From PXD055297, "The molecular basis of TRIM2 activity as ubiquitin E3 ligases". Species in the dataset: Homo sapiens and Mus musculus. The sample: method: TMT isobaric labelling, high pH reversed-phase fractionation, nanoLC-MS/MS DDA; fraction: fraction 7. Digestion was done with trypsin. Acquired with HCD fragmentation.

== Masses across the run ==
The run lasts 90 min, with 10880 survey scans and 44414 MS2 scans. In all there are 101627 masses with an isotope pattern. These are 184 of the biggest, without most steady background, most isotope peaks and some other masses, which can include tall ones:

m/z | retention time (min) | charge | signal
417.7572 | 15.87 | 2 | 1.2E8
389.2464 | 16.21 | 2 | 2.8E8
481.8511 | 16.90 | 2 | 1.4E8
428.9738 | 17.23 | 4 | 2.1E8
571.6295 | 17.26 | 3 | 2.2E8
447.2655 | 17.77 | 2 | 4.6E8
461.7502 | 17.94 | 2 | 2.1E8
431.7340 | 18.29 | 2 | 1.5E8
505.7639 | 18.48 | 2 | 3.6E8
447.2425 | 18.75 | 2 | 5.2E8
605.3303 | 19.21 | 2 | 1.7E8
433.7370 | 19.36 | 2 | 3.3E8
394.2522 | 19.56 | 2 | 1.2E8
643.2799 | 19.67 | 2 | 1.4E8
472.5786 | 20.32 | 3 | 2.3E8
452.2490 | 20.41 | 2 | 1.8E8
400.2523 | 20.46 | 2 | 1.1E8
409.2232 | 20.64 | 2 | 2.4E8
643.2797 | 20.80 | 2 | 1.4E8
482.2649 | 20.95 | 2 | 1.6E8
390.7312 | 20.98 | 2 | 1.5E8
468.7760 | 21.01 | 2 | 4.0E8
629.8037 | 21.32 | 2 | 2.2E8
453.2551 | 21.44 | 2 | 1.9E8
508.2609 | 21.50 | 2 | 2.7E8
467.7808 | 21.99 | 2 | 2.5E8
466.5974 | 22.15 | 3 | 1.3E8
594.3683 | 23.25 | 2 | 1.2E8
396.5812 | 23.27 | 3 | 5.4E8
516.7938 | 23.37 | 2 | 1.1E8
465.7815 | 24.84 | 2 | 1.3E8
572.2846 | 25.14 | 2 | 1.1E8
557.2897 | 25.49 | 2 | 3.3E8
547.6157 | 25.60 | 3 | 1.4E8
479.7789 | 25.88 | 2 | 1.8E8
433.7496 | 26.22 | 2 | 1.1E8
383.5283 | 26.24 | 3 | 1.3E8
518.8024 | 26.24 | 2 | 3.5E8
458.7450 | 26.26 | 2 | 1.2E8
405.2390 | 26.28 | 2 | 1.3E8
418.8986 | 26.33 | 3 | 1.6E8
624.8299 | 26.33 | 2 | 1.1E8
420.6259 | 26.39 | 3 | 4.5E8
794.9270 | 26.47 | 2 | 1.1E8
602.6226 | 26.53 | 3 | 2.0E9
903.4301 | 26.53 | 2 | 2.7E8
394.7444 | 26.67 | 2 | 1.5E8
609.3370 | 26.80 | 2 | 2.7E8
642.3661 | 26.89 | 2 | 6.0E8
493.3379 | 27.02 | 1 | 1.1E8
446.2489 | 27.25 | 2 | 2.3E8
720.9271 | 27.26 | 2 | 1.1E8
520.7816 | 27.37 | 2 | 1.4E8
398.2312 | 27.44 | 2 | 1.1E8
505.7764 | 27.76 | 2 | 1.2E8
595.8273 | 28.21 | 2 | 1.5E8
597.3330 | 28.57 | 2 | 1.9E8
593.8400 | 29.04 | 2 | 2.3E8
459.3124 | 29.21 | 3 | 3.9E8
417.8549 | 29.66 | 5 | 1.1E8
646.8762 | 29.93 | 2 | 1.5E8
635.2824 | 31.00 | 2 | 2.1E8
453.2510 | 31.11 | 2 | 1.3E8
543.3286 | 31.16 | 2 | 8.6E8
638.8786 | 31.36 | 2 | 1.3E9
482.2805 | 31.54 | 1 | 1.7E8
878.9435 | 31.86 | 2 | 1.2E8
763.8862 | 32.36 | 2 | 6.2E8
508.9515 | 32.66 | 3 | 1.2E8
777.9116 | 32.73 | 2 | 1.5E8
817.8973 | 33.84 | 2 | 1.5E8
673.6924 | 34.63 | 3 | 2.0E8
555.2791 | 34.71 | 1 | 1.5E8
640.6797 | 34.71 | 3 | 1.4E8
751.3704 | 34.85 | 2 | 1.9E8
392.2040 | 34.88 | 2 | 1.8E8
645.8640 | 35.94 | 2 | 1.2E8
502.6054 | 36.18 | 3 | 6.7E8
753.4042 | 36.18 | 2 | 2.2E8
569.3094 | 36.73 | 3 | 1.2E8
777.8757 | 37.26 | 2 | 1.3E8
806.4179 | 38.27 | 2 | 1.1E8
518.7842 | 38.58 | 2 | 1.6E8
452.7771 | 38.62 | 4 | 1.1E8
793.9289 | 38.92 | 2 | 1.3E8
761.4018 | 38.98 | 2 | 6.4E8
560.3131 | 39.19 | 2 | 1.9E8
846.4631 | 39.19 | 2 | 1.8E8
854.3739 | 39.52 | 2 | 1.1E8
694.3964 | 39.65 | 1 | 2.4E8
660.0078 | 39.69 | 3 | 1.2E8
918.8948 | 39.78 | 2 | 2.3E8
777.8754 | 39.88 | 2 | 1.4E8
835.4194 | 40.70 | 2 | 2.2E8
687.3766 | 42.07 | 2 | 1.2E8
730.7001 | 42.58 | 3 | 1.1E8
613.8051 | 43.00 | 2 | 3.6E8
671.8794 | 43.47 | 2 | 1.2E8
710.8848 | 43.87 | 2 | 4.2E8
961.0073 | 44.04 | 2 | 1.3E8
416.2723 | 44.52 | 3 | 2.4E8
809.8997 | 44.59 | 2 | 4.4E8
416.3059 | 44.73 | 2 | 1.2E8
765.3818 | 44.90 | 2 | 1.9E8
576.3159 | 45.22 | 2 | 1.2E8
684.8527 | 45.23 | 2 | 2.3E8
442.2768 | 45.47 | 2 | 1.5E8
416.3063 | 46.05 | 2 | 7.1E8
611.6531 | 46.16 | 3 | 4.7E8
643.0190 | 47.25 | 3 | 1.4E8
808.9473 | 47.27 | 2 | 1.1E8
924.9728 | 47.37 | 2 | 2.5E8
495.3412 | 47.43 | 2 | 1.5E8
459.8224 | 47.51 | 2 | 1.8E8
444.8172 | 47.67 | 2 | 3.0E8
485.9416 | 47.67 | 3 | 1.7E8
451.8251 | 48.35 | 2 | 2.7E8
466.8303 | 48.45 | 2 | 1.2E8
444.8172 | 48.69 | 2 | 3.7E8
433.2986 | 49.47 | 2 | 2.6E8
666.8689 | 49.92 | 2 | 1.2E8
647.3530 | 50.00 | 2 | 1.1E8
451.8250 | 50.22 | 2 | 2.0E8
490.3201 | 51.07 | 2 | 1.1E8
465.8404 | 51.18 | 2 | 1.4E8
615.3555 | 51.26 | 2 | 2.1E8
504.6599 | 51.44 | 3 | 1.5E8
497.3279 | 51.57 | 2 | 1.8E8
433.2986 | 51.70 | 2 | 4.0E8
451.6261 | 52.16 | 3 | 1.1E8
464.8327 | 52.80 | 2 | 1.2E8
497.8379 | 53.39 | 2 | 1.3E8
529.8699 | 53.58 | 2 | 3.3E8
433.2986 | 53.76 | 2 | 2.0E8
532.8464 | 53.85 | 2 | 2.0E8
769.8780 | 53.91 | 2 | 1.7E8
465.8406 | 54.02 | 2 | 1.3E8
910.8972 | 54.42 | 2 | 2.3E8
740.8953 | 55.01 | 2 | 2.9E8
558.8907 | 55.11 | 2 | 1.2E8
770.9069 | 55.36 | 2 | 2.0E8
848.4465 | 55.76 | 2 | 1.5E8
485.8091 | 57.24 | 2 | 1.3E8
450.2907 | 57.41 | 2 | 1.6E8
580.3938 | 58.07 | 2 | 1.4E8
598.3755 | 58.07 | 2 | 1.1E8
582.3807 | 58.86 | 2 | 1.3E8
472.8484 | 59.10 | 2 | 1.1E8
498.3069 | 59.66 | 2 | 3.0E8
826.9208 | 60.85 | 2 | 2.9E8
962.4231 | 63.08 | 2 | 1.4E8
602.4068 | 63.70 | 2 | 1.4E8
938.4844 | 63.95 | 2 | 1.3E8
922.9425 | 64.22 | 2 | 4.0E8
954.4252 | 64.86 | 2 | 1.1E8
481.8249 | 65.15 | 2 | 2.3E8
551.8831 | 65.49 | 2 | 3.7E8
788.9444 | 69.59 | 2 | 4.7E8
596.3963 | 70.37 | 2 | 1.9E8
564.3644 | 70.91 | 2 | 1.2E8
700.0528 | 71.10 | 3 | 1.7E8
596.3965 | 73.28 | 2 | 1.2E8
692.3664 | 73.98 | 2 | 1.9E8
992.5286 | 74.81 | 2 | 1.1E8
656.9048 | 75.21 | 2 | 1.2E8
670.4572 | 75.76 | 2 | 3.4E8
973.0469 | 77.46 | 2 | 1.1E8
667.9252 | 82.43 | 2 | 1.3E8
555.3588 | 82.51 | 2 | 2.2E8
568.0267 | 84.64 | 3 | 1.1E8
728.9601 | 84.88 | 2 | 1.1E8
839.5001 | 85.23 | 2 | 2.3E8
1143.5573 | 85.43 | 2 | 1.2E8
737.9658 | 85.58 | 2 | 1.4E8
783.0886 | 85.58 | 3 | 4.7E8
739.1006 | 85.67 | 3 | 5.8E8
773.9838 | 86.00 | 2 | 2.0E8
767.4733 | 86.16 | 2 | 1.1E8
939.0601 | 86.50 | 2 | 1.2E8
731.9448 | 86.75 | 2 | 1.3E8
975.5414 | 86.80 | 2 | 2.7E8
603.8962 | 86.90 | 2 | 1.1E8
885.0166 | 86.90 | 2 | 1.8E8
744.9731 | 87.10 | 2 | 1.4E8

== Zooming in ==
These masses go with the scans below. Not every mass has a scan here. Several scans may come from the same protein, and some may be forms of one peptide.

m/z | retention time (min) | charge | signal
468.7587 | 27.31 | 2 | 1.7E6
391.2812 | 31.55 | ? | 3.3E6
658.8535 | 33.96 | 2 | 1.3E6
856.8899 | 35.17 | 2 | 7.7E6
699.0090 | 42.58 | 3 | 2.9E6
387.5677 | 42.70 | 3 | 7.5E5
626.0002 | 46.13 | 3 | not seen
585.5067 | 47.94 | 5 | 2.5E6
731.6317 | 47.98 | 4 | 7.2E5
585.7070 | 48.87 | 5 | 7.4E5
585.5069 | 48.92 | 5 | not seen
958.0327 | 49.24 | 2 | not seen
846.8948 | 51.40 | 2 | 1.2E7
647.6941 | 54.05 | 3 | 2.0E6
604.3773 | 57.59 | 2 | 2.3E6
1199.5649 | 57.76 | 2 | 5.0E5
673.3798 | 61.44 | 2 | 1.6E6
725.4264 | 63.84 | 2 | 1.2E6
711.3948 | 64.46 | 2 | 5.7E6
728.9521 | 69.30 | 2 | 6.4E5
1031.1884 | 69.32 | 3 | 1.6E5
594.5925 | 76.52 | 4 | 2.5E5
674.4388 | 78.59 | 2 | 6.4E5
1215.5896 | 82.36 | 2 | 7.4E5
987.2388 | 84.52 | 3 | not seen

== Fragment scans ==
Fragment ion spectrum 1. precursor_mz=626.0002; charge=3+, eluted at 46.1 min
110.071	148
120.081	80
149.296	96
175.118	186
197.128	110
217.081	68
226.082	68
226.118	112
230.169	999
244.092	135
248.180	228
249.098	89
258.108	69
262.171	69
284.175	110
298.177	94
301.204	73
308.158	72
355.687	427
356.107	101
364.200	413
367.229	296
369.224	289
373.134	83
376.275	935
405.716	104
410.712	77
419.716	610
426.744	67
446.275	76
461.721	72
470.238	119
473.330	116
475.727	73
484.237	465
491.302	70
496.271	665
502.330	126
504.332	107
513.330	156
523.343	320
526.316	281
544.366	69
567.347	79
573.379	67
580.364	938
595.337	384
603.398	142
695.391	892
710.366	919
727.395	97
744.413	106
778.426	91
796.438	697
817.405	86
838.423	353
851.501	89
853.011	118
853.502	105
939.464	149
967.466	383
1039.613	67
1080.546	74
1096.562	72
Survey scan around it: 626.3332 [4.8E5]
Annotated peaks: 110.071 is imm. H, 120.081 is imm. F, 217.081 is internal-TD, 230.169 is whole tag, 244.092 is internal-DQ, 258.108 is internal-QE, 355.687 is b4 2+, 367.229 is b1, 373.134 is internal-DQE, 376.275 is y1, 410.712 is b5-H2O 2+, 419.716 is b5 2+, 475.727 is b6-NH3 2+, 484.237 is b6 2+, 496.271 is b2, 523.343 is y2, 567.347 is a3, 580.364 is y3, 595.337 is b3, 695.391 is y4, 710.366 is b4, 778.426 is y5-H2O, 796.438 is y5, 838.423 is b5, 967.466 is b6, 1080.546 is b7
ID: [TMT6plex]-HEVDQELTDGFK[TMT6plex]
Reliability: 99%

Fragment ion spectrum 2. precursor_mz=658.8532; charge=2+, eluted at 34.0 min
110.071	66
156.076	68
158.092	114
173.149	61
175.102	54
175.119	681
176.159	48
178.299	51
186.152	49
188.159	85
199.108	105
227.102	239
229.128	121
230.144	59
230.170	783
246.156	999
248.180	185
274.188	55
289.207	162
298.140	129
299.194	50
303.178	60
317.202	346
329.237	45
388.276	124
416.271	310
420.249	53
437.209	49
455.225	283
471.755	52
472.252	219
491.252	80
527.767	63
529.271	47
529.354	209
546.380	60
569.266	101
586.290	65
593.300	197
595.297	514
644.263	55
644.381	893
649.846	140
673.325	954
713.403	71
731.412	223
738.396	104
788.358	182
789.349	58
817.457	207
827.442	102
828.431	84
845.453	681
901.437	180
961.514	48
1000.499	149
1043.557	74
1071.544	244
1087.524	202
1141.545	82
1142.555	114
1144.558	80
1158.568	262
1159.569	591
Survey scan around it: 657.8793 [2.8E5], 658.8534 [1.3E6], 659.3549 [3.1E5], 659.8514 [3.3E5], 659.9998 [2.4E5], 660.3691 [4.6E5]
Annotated peaks: 158.092 is y1-NH3, 175.119 is y1, 199.108 is internal-PE-CO, 227.102 is internal-PE, 229.128 is y2-NH3, 230.170 is whole tag, 246.156 is y2, 289.207 is a1, 298.140 is internal-PEA, 317.202 is b1, 388.276 is a2, 416.271 is b2, 455.225 is y4-NH3, 472.252 is y4, 529.354 is b3, 569.266 is y5-NH3, 586.290 is y5, 644.381 is b4, 649.846 is prec-H2O 2+, 673.325 is y6, 713.403 is b5-H2O, 731.412 is b5, 788.358 is y7, 817.457 is a6, 827.442 is b6-H2O, 828.431 is b6-NH3, 845.453 is b6, 901.437 is y8, 1000.499 is y9, 1043.557 is a8, 1071.544 is b8
ID: [TMT6plex]-SVLDSNPEAR
Reliability: 99%

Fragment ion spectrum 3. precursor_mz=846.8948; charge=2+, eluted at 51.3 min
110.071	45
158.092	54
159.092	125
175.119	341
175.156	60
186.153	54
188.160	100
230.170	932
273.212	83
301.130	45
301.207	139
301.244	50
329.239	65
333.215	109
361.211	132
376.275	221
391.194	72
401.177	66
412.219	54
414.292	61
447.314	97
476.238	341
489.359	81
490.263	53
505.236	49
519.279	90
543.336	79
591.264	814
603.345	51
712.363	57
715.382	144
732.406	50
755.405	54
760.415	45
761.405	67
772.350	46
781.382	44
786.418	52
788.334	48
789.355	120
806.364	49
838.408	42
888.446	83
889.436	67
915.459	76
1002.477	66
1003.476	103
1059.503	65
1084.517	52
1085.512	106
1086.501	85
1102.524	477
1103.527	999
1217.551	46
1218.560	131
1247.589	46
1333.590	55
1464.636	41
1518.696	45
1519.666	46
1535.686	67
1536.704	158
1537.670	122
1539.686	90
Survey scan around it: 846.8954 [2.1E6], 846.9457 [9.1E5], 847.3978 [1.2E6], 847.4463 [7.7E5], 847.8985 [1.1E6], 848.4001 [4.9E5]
Annotated peaks: 158.092 is y1-NH3, 159.092 is imm. W, 175.119 is y1, 230.170 is whole tag, 333.215 is a1, 361.211 is b1, 401.177 is y3-NH3, 412.219 is internal-PTVN, 476.238 is b2, 505.236 is y4, 591.264 is b3, 788.334 is y6-NH3, 1002.477 is b7, 1084.517 is y9-H2O, 1102.524 is y9, 1217.551 is y10
ID: [TMT6plex]-MDDPTVNWSNER
Reliability: 99%

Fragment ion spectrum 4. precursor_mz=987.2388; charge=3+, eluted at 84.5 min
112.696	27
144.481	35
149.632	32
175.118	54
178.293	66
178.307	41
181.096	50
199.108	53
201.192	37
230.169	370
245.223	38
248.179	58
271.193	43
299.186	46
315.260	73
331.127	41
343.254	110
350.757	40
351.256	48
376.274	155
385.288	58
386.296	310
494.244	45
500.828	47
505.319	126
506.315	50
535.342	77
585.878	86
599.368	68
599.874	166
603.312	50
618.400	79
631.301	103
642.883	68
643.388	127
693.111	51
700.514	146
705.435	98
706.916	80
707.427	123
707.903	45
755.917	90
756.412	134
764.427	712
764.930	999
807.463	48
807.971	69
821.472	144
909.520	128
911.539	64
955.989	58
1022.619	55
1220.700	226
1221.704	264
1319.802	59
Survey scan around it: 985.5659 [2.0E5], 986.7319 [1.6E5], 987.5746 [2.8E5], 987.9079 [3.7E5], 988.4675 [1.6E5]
Annotated peaks: 230.169 is whole tag, 315.260 is a1, 343.254 is b1, 350.757 is b2 2+, 376.274 is y1, 505.319 is y2, 535.342 is b6 2+, 599.368 is b7 2+, 603.312 is internal-PTIGFS, 618.400 is y3, 642.883 is b8 2+, 700.514 is b2, 705.435 is y4, 706.916 is b9 2+, 755.917 is b10-NH3 2+, 756.412 is b10-NH3 2+ 13C, 764.427 is b10 2+, 764.930 is b10 2+ 13C, 909.520 is y6, 1022.619 is y7, 1220.700 is y9, 1221.704 is y9 13C, 1319.802 is y10
ID: [TMT6plex]-LK[TMT6plex]PSNAQSQDIVPTIGFSIEK[TMT6plex]
Reliability: 99%

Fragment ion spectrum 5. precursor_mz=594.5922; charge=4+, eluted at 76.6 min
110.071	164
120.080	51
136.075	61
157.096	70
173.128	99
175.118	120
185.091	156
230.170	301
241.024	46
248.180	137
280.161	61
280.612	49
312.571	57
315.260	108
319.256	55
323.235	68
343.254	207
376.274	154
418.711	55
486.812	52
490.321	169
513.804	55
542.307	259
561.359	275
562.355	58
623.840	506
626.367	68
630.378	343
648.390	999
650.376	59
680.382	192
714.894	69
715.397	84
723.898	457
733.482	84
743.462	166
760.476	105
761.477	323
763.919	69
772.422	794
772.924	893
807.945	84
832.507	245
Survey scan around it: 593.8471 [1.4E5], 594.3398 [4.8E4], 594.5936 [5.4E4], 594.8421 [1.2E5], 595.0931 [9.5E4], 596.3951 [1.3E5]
Annotated peaks: 110.071 is imm. H, 120.080 is imm. F, 136.075 is imm. Y, 157.096 is internal-PS-CO, 175.118 is y1, 185.091 is internal-PS, 230.170 is whole tag, 315.260 is a1, 323.235 is y3 2+, 343.254 is b1, 490.321 is b2, 513.804 is y6 2+, 542.307 is y7 2+, 561.359 is b3, 623.840 is y8 2+, 630.378 is b4-H2O, 648.390 is b4, 680.382 is y9 2+, 714.894 is y10-H2O 2+, 715.397 is y10-H2O 2+ 13C, 723.898 is y10 2+, 733.482 is a5, 743.462 is b5-H2O, 760.476 is y4, 761.477 is b5, 763.919 is y11-NH3 2+, 772.422 is y11 2+, 772.924 is y11 2+ 13C, 807.945 is y12 2+, 832.507 is b6
ID: [TMT6plex]-IFASIAPSIYGHEDIK[TMT6plex]R
Reliability: 99%

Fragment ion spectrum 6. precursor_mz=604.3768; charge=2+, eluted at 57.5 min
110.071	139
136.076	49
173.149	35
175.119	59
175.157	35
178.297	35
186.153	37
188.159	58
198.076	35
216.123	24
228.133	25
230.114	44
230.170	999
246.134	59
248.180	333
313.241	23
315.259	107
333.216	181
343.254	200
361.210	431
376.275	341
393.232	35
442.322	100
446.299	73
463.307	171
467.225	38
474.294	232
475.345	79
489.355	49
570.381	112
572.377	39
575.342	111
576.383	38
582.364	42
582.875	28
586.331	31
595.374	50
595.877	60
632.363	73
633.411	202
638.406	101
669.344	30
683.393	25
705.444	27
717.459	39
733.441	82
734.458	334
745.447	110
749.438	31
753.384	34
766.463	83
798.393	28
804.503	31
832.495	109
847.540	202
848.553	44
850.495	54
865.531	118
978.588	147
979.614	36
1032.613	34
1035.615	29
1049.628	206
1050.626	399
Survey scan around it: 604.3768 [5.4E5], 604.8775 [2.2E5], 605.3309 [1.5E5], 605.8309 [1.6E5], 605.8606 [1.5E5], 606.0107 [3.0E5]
Annotated peaks: 230.170 is whole tag, 333.216 is a1, 361.210 is b1, 376.275 is y1, 446.299 is a2, 463.307 is y2, 474.294 is b2, 575.342 is b3, 595.374 is prec-H2O 2+, 595.877 is prec-H2O 2+ 13C, 632.363 is b4, 633.411 is y4, 734.458 is y5, 745.447 is b5, 847.540 is y6
ID: [TMT6plex]-MITGLSK[TMT6plex]
Reliability: 99%

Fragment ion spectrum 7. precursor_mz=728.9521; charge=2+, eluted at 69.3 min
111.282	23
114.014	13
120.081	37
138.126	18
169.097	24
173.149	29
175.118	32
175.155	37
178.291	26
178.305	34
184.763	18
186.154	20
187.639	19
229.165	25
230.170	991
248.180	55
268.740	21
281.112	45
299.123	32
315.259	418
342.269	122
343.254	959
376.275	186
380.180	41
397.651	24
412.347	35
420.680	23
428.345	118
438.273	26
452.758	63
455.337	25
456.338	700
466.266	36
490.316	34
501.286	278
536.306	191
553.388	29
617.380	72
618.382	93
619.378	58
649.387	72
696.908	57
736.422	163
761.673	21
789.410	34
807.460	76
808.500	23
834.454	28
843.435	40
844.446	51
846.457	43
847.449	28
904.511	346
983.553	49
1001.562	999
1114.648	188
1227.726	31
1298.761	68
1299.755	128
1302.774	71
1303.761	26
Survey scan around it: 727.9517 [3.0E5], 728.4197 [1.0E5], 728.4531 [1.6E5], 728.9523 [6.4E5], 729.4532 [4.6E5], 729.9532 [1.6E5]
Annotated peaks: 169.097 is internal-PA, 230.170 is whole tag, 315.259 is a1, 343.254 is b1, 376.275 is y1, 428.345 is a2, 452.758 is y6 2+, 456.338 is b2, 466.266 is internal-PPASL, 501.286 is y7 2+, 536.306 is y2, 553.388 is b3, 649.387 is y3, 736.422 is y4, 807.460 is y5, 904.511 is y6, 983.553 is y7-H2O, 1001.562 is y7, 1114.648 is y8
ID: [TMT6plex]-ILPPASLC[Carbamidomethyl]K[TMT6plex]
Reliability: 99%

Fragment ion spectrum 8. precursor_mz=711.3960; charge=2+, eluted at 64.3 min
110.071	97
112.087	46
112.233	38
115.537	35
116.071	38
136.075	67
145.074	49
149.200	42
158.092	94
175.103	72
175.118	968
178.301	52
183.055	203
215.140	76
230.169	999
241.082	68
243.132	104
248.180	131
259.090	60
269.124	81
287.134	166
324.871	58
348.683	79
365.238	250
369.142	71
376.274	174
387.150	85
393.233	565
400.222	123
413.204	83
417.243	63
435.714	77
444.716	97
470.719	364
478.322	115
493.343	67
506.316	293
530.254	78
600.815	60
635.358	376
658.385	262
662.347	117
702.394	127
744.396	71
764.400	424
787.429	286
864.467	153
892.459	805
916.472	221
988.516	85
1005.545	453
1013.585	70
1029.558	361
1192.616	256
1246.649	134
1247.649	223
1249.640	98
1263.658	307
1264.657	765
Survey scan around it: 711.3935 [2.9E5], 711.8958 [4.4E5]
Annotated peaks: 112.087 is imm. R-NH3, 136.075 is imm. Y, 158.092 is y1-NH3, 175.118 is y1, 215.140 is internal-IE-CO, 230.169 is whole tag, 241.082 is internal-EE-H2O, 243.132 is internal-IE, 259.090 is internal-EE, 287.134 is y2-NH3, 365.238 is a1, 369.142 is internal-EEQ-H2O, 387.150 is internal-EEQ, 393.233 is b1, 400.222 is y3-NH3, 417.243 is y3, 478.322 is a2, 506.316 is b2, 635.358 is b3, 658.385 is y5, 702.394 is prec-H2O 2+, 764.400 is b4, 787.429 is y6, 864.467 is a5, 892.459 is b5, 916.472 is y7, 988.516 is b6-NH3, 1005.545 is b6, 1029.558 is y8
ID: [TMT6plex]-YIEEQLLER
Reliability: 99%

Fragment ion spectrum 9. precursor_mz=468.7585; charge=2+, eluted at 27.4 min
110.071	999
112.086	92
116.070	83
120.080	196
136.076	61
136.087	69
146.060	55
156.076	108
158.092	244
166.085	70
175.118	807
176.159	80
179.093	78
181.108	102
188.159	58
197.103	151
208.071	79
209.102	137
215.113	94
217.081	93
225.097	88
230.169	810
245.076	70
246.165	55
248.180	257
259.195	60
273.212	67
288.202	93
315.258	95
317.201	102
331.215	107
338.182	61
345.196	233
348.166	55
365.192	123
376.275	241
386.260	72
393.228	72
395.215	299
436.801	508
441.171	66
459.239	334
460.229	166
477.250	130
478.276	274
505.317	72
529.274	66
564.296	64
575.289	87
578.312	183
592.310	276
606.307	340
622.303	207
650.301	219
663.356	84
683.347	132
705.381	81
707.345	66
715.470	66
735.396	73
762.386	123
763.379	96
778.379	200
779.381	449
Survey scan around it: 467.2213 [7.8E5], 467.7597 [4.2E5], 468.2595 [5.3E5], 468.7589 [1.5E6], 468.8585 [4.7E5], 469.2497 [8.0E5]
Annotated peaks: 112.086 is imm. R-NH3, 120.080 is imm. F, 158.092 is y1-NH3, 175.118 is y1, 215.113 is y2-NH3, 230.169 is whole tag, 317.201 is a1, 345.196 is b1, 459.239 is b3, 478.276 is y4, 575.289 is y6-NH3, 578.312 is a4, 606.307 is b4, 705.381 is b5
ID: [TMT6plex]-DGGFVGR
Reliability: 95%

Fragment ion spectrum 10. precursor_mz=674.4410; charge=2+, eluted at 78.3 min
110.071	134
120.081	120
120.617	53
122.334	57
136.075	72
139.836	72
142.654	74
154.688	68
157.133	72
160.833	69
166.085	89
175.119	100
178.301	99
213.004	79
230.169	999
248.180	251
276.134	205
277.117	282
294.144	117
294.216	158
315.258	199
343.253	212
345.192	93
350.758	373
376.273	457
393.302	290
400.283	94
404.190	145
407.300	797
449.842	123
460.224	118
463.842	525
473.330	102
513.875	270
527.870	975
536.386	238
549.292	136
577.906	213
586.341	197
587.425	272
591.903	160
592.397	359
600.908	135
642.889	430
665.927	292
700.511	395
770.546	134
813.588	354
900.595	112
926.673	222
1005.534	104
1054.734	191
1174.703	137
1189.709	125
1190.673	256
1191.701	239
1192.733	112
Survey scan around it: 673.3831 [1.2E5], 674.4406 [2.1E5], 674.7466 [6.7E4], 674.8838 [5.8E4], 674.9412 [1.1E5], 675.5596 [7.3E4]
Annotated peaks: 120.081 is imm. F, 166.085 is y1, 230.169 is whole tag, 276.134 is y2-H2O, 277.117 is y2-NH3, 294.144 is y2, 404.190 is y3-H2O, 463.842 is b4 2+, 527.870 is b5 2+, 587.425 is b1, 591.903 is b6 2+, 665.927 is prec-NH3 2+, 700.511 is b2, 813.588 is b3, 926.673 is b4, 1054.734 is b5
ID: [TMT6plex]-K[TMT6plex]LILQQF
Reliability: 98%

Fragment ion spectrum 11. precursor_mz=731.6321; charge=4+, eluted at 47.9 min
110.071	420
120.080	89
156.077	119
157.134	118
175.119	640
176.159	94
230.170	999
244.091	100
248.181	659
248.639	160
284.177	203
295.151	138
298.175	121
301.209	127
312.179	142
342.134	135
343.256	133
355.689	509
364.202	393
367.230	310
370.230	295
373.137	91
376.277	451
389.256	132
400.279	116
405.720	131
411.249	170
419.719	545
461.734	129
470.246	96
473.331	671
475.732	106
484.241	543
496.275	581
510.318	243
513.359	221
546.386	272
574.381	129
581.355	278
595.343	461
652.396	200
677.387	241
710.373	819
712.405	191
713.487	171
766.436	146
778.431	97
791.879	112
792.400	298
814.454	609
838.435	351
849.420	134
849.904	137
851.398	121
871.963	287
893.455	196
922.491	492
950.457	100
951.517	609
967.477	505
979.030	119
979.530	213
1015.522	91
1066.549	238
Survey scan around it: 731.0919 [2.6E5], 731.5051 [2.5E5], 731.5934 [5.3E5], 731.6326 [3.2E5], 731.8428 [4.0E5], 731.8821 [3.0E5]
Compared with scan 1, this peptide measures about 1047.52 Da heavier. Shared peaks include scan 1's b2, b3, b4, b4 2+, b5, b5 2+, b6 and b6 2+.
Annotated peaks: 110.071 is imm. H, 120.080 is imm. F, 175.119 is y1, 230.170 is whole tag, 248.639 is b2 2+, 295.151 is y2-NH3, 298.175 is b3 2+, 312.179 is y2, 355.689 is b4 2+, 367.230 is b1, 373.137 is internal-DQE, 411.249 is y3, 419.719 is b5 2+, 475.732 is b6-NH3 2+, 484.241 is b6 2+, 496.275 is b2, 510.318 is y4, 581.355 is y5, 595.343 is b3, 652.396 is y6, 677.387 is internal-DGFK[TMT6plex], 710.373 is b4, 712.405 is y11 2+, 766.436 is y7, 814.454 is y13 2+, 838.435 is b5, 871.963 is y14 2+, 922.491 is y15 2+, 950.457 is b6-NH3, 951.517 is y9, 967.477 is b6, 979.030 is y16 2+, 979.530 is y16 2+ 13C, 1015.522 is b14 2+, 1066.549 is y10
ID: [TMT6plex]-HEVDQELTDGFK[TMT6plex]N[Deamidated]GQNAAVVHR
Reliability: 99%

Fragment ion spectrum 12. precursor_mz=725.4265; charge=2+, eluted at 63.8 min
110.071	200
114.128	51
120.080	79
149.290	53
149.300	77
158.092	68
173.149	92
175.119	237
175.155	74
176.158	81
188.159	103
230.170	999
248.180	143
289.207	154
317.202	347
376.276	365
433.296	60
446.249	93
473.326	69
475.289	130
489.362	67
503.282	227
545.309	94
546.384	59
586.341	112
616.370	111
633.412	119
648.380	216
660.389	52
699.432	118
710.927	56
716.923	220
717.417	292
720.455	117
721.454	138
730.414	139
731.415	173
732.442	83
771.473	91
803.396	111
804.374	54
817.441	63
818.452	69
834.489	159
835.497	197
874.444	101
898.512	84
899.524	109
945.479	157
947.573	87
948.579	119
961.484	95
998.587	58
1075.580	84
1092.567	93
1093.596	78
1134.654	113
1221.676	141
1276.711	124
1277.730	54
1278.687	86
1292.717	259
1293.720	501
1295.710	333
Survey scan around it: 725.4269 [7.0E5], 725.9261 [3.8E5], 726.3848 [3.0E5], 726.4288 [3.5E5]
Annotated peaks: 230.170 is whole tag, 289.207 is a1, 317.202 is b1, 376.276 is y1, 475.289 is a2, 489.362 is y2, 503.282 is b2, 616.370 is b3, 633.412 is y4, 716.923 is prec-NH3 2+, 720.455 is y5, 730.414 is b4, 817.441 is b5, 834.489 is y6, 947.573 is y7, 961.484 is b7
ID: [TMT6plex]-SWLNSGSLK[TMT6plex]
Reliability: 99%

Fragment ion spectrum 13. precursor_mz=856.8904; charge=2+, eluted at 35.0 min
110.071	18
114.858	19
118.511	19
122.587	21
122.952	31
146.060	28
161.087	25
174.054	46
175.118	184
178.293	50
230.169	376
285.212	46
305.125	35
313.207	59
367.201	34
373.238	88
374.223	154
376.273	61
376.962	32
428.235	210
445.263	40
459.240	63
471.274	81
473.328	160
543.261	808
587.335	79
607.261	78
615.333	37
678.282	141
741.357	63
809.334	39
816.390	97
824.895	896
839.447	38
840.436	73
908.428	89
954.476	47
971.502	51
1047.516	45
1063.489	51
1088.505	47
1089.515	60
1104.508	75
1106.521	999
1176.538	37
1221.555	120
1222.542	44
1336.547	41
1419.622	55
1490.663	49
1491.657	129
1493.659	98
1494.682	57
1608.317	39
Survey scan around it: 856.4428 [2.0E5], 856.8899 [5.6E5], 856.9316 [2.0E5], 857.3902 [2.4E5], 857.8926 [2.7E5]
Annotated peaks: 175.118 is y1, 230.169 is whole tag, 428.235 is b2-CH4SO, 543.261 is b3-CH4SO, 607.261 is b3, 678.282 is y5-NH3, 824.895 is prec-CH4SO 2+, 840.436 is b6-CH4SO, 908.428 is y7, 954.476 is b7-CH4SO, 1088.505 is y9-H2O, 1089.515 is y9-NH3, 1106.521 is y9, 1221.555 is y10
ID: [TMT6plex]-M[Oxidation]DDPTVNW[Trp->Kynurenin]SNER
Reliability: 35%

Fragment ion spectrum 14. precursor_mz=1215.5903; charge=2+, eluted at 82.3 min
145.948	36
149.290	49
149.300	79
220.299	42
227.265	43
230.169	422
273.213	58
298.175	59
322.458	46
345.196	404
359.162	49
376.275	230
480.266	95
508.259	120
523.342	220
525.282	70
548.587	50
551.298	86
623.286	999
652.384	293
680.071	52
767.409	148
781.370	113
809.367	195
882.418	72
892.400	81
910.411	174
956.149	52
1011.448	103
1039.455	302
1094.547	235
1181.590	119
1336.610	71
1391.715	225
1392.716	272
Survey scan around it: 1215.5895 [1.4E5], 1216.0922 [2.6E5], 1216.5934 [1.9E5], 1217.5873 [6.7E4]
Annotated peaks: 230.169 is whole tag, 298.175 is internal-PLS, 345.196 is b1, 376.275 is y1, 480.266 is a2, 508.259 is b2, 523.342 is y2, 623.286 is b3, 652.384 is y3, 767.409 is y4, 781.370 is a4, 809.367 is b4, 882.418 is a5, 892.400 is b5-H2O, 910.411 is b5, 1039.455 is b6, 1094.547 is y7, 1181.590 is y8, 1336.610 is b9, 1391.715 is y10, 1392.716 is y10 13C
ID: [TMT6plex]-DYDWTEPLSPTEDEFK[TMT6plex]
Reliability: 99%

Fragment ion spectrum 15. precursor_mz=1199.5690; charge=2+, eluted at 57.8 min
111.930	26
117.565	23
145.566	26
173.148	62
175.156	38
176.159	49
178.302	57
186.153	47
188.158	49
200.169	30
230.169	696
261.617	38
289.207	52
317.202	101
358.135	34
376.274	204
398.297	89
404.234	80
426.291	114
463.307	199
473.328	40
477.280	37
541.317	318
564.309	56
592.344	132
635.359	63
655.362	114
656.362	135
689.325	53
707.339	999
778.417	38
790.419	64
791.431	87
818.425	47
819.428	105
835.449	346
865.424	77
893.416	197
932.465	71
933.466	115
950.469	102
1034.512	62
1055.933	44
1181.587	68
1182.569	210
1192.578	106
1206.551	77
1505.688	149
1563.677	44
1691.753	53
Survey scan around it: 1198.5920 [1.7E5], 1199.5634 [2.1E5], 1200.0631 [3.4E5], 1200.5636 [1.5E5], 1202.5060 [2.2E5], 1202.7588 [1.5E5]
Annotated peaks: 230.169 is whole tag, 289.207 is a1, 317.202 is b1, 358.135 is internal-DNQ, 376.274 is y1, 404.234 is b2, 463.307 is y2, 477.280 is a3, 592.344 is y3, 689.325 is b5-H2O, 707.339 is b5, 778.417 is y4, 818.425 is y5-NH3, 835.449 is y5, 865.424 is a6, 893.416 is b6, 932.465 is y6-H2O, 933.466 is y6-NH3, 950.469 is y6, 1192.578 is y8, 1206.551 is b9, 1505.688 is y11, 1563.677 is b12, 1691.753 is y12
ID: [TMT6plex]-SSTSDWPTDNQDGWESK[TMT6plex]
Reliability: 90%

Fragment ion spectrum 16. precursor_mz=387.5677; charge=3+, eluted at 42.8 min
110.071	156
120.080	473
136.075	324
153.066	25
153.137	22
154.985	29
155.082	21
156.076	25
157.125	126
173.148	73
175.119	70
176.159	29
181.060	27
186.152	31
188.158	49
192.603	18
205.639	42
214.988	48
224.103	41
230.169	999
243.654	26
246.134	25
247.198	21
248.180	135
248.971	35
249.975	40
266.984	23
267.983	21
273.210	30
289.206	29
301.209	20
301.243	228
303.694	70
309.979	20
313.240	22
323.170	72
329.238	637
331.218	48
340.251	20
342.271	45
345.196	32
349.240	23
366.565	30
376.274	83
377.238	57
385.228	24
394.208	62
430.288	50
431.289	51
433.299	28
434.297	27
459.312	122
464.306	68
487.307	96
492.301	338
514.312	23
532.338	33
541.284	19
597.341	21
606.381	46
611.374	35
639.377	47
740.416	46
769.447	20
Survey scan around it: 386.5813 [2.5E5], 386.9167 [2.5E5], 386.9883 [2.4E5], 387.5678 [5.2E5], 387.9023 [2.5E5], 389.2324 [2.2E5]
Annotated peaks: -
ID: no peptide assigned

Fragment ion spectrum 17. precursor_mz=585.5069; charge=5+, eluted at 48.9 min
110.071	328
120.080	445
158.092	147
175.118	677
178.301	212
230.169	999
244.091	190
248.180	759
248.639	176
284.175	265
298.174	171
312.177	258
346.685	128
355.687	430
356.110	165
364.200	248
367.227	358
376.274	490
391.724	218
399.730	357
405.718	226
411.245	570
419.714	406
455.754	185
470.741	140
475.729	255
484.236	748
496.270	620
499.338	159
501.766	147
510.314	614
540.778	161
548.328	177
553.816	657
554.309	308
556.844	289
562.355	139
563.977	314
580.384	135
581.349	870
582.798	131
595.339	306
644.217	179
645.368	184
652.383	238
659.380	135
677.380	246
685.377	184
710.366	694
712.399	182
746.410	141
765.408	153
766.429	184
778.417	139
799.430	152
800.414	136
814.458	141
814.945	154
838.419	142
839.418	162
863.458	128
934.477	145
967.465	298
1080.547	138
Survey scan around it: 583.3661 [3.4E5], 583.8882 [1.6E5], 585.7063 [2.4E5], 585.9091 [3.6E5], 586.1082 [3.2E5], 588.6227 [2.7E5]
Same neutral mass as scan 11, at another charge. Recurring here: that scan's y1, y2, y3, y4, y5, y6, y7 and y11 2+.
Annotated peaks: 110.071 is imm. H, 120.080 is imm. F, 158.092 is y1-NH3, 175.118 is y1, 230.169 is whole tag, 244.091 is internal-DQ, 248.639 is b2 2+, 298.174 is b3 2+, 312.177 is y2, 355.687 is b4 2+, 367.227 is b1, 411.245 is y3, 419.714 is b5 2+, 484.236 is b6 2+, 496.270 is b2, 510.314 is y4, 540.778 is b7 2+, 562.355 is internal-GFK[TMT6plex], 581.349 is y5, 595.339 is b3, 652.383 is y6, 677.380 is internal-DGFK[TMT6plex], 710.366 is b4, 712.399 is y11 2+, 766.429 is y7, 838.419 is b5, 934.477 is y9-NH3, 967.465 is b6, 1080.547 is b7
ID: [TMT6plex]-HEVDQELTDGFK[TMT6plex]N[Deamidated]GQNAAVVHR
Reliability: 80%
Not ruled out: [TMT6plex]-HEVDQELTDGFK[TMT6plex]NGQ[Deamidated]NAAVVHR (5%)

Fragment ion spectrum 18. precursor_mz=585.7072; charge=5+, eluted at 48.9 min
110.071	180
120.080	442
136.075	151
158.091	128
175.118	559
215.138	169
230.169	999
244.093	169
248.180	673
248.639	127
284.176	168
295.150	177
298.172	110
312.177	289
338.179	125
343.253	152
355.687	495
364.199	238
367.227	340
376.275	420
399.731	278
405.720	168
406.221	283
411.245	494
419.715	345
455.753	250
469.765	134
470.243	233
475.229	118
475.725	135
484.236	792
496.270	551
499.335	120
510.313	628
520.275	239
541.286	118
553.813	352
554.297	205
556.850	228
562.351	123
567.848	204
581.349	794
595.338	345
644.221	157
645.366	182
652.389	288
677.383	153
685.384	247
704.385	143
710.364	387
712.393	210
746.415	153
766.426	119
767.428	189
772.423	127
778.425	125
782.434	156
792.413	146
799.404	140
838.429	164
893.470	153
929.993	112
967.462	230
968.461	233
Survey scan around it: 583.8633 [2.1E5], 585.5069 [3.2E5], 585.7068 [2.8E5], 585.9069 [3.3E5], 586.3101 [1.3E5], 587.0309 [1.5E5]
Annotated peaks: 110.071 is imm. H, 120.080 is imm. F, 158.091 is y1-NH3, 175.118 is y1, 215.138 is internal-LT, 230.169 is whole tag, 244.093 is internal-DQ, 248.639 is b2 2+, 295.150 is y2-NH3, 298.172 is b3 2+, 312.177 is y2, 355.687 is b4 2+, 367.227 is b1, 411.245 is y3, 419.715 is b5 2+, 475.229 is b6-H2O 2+, 475.725 is b6-NH3 2+, 484.236 is b6 2+, 496.270 is b2, 510.313 is y4, 562.351 is internal-GFK[TMT6plex], 581.349 is y5, 595.338 is b3, 652.389 is y6, 677.383 is internal-DGFK[TMT6plex], 710.364 is b4, 712.393 is y11 2+, 766.426 is y7, 767.428 is y7 13C, 838.429 is b5, 967.462 is b6, 968.461 is b6 13C
ID: [TMT6plex]-HEVDQELTDGFK[TMT6plex]N[Deamidated]GQNAAVVHR via the M+1 peak
Reliability: 75%
Not ruled out: [TMT6plex]-HEVDQELTDGFK[TMT6plex]NGQ[Deamidated]NAAVVHR via the M+1 peak (10%)

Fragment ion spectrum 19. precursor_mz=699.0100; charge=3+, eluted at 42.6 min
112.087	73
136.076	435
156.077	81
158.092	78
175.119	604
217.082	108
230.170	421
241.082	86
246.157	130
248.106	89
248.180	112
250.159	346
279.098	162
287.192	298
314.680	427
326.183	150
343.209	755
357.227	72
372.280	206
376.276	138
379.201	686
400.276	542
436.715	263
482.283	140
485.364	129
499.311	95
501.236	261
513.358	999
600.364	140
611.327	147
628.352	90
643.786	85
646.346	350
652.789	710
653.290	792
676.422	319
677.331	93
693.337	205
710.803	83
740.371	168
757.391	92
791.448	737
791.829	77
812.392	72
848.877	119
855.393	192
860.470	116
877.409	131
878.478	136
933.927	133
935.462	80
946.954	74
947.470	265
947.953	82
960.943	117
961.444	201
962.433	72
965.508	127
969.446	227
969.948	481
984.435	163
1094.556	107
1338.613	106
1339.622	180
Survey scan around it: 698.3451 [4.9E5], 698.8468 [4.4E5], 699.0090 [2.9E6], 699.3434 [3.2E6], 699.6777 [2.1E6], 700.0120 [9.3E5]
Annotated peaks: 112.087 is imm. R-NH3, 136.076 is imm. Y, 158.092 is y1-NH3, 175.119 is y1, 217.082 is internal-SE, 230.170 is whole tag, 246.157 is y2, 250.159 is y4 2+, 279.098 is internal-YD, 287.192 is b1, 314.680 is y5 2+, 326.183 is y3-NH3, 343.209 is y3, 372.280 is a2, 379.201 is y6 2+, 400.276 is b2, 436.715 is y7 2+, 482.283 is y4-NH3, 485.364 is a3, 499.311 is y4, 501.236 is y8 2+, 513.358 is b3, 611.327 is y5-NH3, 628.352 is y5, 643.786 is y11-H2O 2+, 652.789 is y11 2+, 653.290 is y11 2+ 13C, 676.422 is b4, 693.337 is prec-NH3 3+, 740.371 is y6-NH3, 757.391 is y6, 791.448 is b5, 791.829 is y13 2+, 855.393 is y7-NH3, 860.470 is b6-H2O, 878.478 is b6, 960.943 is b15 2+, 961.444 is b15 2+ 13C, 965.508 is b7, 984.435 is y8-NH3, 1094.556 is b8, 1338.613 is b10
ID: [TMT6plex]-GLLYDSSEEDEERPAR
Reliability: 99%

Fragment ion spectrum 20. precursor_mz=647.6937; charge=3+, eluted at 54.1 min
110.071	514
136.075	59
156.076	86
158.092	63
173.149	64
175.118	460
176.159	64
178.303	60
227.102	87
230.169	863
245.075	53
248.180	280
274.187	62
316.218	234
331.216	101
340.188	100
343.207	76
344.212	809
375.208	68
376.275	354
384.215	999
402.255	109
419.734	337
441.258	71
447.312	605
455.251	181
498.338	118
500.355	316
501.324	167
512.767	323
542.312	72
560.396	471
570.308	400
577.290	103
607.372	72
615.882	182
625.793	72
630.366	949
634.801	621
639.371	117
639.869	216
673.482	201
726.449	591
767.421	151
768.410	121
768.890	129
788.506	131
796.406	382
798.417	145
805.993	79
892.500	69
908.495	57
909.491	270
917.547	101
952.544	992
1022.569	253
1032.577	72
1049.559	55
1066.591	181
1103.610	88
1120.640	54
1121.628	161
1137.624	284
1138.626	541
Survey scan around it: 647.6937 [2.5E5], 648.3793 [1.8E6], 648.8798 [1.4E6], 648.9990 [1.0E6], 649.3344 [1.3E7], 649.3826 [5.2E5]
Annotated peaks: 110.071 is imm. H, 230.169 is whole tag, 245.075 is internal-DE, 331.216 is b1, 375.208 is b5-H2O 2+, 376.275 is y1, 384.215 is b5 2+, 402.255 is b2, 419.734 is b6 2+, 447.312 is y2, 455.251 is b7 2+, 501.324 is b3, 512.767 is b8 2+, 560.396 is y3, 577.290 is b9 2+, 625.793 is b10-H2O 2+, 630.366 is b4, 634.801 is b10 2+, 673.482 is y4, 767.421 is b5, 788.506 is y5, 909.491 is b7, 917.547 is y6, 1032.577 is y7, 1103.610 is y8
ID: [TMT6plex]-TAVEHAADEDILAK[TMT6plex]
Reliability: 99%
Further peaks fit a co-eluting peptide: [TMT6plex]-NPEPELLVR (2+, m/z 648.38): 175.118 is y1, 274.187 is y2, 500.355 is y4, 570.308 is b3, 726.449 is y6, 796.406 is b5, 952.544 is y8, 1022.569 is b7

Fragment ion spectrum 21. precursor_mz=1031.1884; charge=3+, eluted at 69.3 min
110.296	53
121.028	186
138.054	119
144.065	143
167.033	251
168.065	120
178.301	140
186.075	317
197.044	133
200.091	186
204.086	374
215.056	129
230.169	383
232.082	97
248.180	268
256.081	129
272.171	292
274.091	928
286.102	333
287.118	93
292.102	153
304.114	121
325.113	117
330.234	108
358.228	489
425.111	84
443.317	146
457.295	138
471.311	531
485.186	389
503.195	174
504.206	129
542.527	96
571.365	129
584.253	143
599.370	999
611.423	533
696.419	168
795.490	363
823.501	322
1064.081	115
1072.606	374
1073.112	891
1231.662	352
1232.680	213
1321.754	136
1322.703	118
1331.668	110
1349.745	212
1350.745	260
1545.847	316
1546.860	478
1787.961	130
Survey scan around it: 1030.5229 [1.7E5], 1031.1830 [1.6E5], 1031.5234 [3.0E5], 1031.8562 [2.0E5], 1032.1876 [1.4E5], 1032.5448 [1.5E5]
Annotated peaks: 138.054 is oxonium HexNAc fragment, 144.065 is oxonium HexNAc fragment, 168.065 is oxonium HexNAc-2H2O, 186.075 is oxonium HexNAc-H2O, 204.086 is oxonium HexNAc, 230.169 is whole tag, 272.171 is y2, 274.091 is oxonium NeuAc-H2O, 292.102 is oxonium NeuAc, 330.234 is a1, 358.228 is b1, 443.317 is a2, 471.311 is b2, 599.370 is b3, 611.423 is y5, 696.419 is b4, 795.490 is b5, 823.501 is y7, 1072.606 is Y0 2+, 1073.112 is Y0 2+ 13C, 1349.745 is y12, 1350.745 is y12 13C, 1545.847 is y14, 1546.860 is y14 13C
ID: [TMT6plex]-QLQPVPAT[Glycan:O-HexNAc1Hex1NeuAc2]QEPDIILPR
Reliability: 90%

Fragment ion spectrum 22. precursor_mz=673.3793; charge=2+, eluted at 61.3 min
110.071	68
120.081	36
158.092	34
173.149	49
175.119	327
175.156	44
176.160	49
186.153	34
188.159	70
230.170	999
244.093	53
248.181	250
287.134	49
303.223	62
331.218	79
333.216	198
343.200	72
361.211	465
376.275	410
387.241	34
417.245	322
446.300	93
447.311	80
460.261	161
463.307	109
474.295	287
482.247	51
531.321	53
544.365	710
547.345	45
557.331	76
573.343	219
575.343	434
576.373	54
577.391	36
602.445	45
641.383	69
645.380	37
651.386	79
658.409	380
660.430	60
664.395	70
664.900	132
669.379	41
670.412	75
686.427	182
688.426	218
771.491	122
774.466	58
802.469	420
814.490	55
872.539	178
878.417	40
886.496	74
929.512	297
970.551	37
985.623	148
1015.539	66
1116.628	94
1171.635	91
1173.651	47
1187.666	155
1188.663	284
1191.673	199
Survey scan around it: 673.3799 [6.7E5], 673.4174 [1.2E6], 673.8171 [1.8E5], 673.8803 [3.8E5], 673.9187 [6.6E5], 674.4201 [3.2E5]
Annotated peaks: 158.092 is y1-NH3, 175.119 is y1, 230.170 is whole tag, 287.134 is y2-NH3, 303.223 is a1, 331.218 is b1, 417.245 is y3, 460.261 is b2, 573.343 is b3, 686.427 is b4, 814.490 is b5, 886.496 is y7, 929.512 is b6, 1015.539 is y8, 1171.635 is b8
ID: [TMT6plex]-TELIQDIER
Reliability: 99%
Further peaks fit a co-eluting peptide: [TMT6plex]-MLTINPAK[TMT6plex] (2+, m/z 673.42): 376.275 is y1, 447.311 is y2, 474.295 is b2, 544.365 is y3, 575.343 is b3, 658.409 is y4, 688.426 is b4, 771.491 is y5, 802.469 is b5, 872.539 is y6, 970.551 is b7, 985.623 is y7

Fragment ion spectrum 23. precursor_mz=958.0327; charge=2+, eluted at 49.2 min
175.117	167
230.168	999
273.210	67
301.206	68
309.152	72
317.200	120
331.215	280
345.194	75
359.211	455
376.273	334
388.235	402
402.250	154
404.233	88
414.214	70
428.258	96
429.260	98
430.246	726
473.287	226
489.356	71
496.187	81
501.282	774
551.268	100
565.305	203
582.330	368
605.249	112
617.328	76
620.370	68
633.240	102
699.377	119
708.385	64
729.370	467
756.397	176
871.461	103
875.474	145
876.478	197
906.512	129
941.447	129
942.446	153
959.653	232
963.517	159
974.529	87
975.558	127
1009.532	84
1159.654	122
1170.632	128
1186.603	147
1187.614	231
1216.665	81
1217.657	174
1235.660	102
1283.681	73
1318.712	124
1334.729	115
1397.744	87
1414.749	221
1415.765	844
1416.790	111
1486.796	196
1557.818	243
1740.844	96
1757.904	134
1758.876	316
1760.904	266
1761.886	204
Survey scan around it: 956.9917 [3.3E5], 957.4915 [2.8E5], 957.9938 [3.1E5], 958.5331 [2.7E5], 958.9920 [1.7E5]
Annotated peaks: 175.117 is y1, 230.168 is whole tag, 309.152 is internal-PGPG, 331.215 is y3, 359.211 is b1, 402.250 is a2, 428.258 is y4, 430.246 is b2, 473.287 is a3, 501.282 is b3, 565.305 is y6-NH3, 582.330 is y6, 699.377 is b5, 756.397 is b6, 906.512 is y10, 963.517 is y11, 1009.532 is b9, 1159.654 is y13, 1216.665 is y14, 1397.744 is y16-NH3, 1414.749 is y16
ID: [TMT6plex]-EAAPTGPVGPGAVPGPGVR
Reliability: 99%

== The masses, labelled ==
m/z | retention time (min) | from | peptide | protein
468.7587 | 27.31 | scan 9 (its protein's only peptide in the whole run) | [TMT6plex]-DGGFVGR | Cep63 (rests on one peptide)
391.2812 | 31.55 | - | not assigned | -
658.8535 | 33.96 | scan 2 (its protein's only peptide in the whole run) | [TMT6plex]-SVLDSNPEAR | Meak7 (rests on one peptide)
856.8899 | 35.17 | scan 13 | [TMT6plex]-M[Oxidation]DDPTVNW[Trp->Kynurenin]SNER (only a guess) | Gspt1, if the peptide is right
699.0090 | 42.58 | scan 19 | [TMT6plex]-GLLYDSSEEDEERPAR | Mcm2
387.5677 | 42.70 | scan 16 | not assigned | -
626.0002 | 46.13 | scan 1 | [TMT6plex]-HEVDQELTDGFK[TMT6plex] | Tor1aip1
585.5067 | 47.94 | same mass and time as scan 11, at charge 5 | [TMT6plex]-HEVDQELTDGFK[TMT6plex]N[Deamidated]GQNAAVVHR | Tor1aip1
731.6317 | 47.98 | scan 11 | [TMT6plex]-HEVDQELTDGFK[TMT6plex]N[Deamidated]GQNAAVVHR | Tor1aip1
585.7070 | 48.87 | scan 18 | [TMT6plex]-HEVDQELTDGFK[TMT6plex]N[Deamidated]GQNAAVVHR via the M+1 peak (uncertain) | Tor1aip1
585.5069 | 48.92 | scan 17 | [TMT6plex]-HEVDQELTDGFK[TMT6plex]N[Deamidated]GQNAAVVHR (uncertain) | Tor1aip1
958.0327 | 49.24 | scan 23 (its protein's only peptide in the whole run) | [TMT6plex]-EAAPTGPVGPGAVPGPGVR | Nyap1 (rests on one peptide)
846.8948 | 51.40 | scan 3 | [TMT6plex]-MDDPTVNWSNER | Gspt1
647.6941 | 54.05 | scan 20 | [TMT6plex]-TAVEHAADEDILAK[TMT6plex] | Lrba
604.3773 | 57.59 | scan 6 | [TMT6plex]-MITGLSK[TMT6plex] | Mcm2
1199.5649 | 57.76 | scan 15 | [TMT6plex]-SSTSDWPTDNQDGWESK[TMT6plex] | Kat6a
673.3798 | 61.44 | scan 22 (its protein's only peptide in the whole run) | [TMT6plex]-TELIQDIER | Sema4g (rests on one peptide)
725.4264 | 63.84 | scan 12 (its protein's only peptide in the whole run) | [TMT6plex]-SWLNSGSLK[TMT6plex] | Glt8d1 (rests on one peptide)
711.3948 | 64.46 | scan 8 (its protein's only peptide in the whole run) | [TMT6plex]-YIEEQLLER | Arl2bp (rests on one peptide)
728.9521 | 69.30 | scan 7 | [TMT6plex]-ILPPASLC[Carbamidomethyl]K[TMT6plex] | Pttg1ip
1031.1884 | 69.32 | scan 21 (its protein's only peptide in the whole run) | [TMT6plex]-QLQPVPAT[Glycan:O-HexNAc1Hex1NeuAc2]QEPDIILPR | Dner (rests on one peptide)
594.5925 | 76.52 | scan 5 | [TMT6plex]-IFASIAPSIYGHEDIK[TMT6plex]R | Mcm2
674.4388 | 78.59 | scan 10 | [TMT6plex]-K[TMT6plex]LILQQF | Mcm2
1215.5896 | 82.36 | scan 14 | [TMT6plex]-DYDWTEPLSPTEDEFK[TMT6plex] | Dpp9
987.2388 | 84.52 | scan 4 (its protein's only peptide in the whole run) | [TMT6plex]-LK[TMT6plex]PSNAQSQDIVPTIGFSIEK[TMT6plex] | Arl6 (rests on one peptide)

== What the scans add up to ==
- Scans 1, 11, 17 and 18: 2 peptides of Torsin-1A-interacting protein 1 (Tor1aip1, Q921T2). These scans cover residues 471-492 of its 595 residues.
- Scans 5, 6, 10 and 19: 4 peptides of DNA replication licensing factor MCM2 (Mcm2, P97310). These scans cover residues 134-149, 463-469, 477-493 and 898-904 of its 904 residues.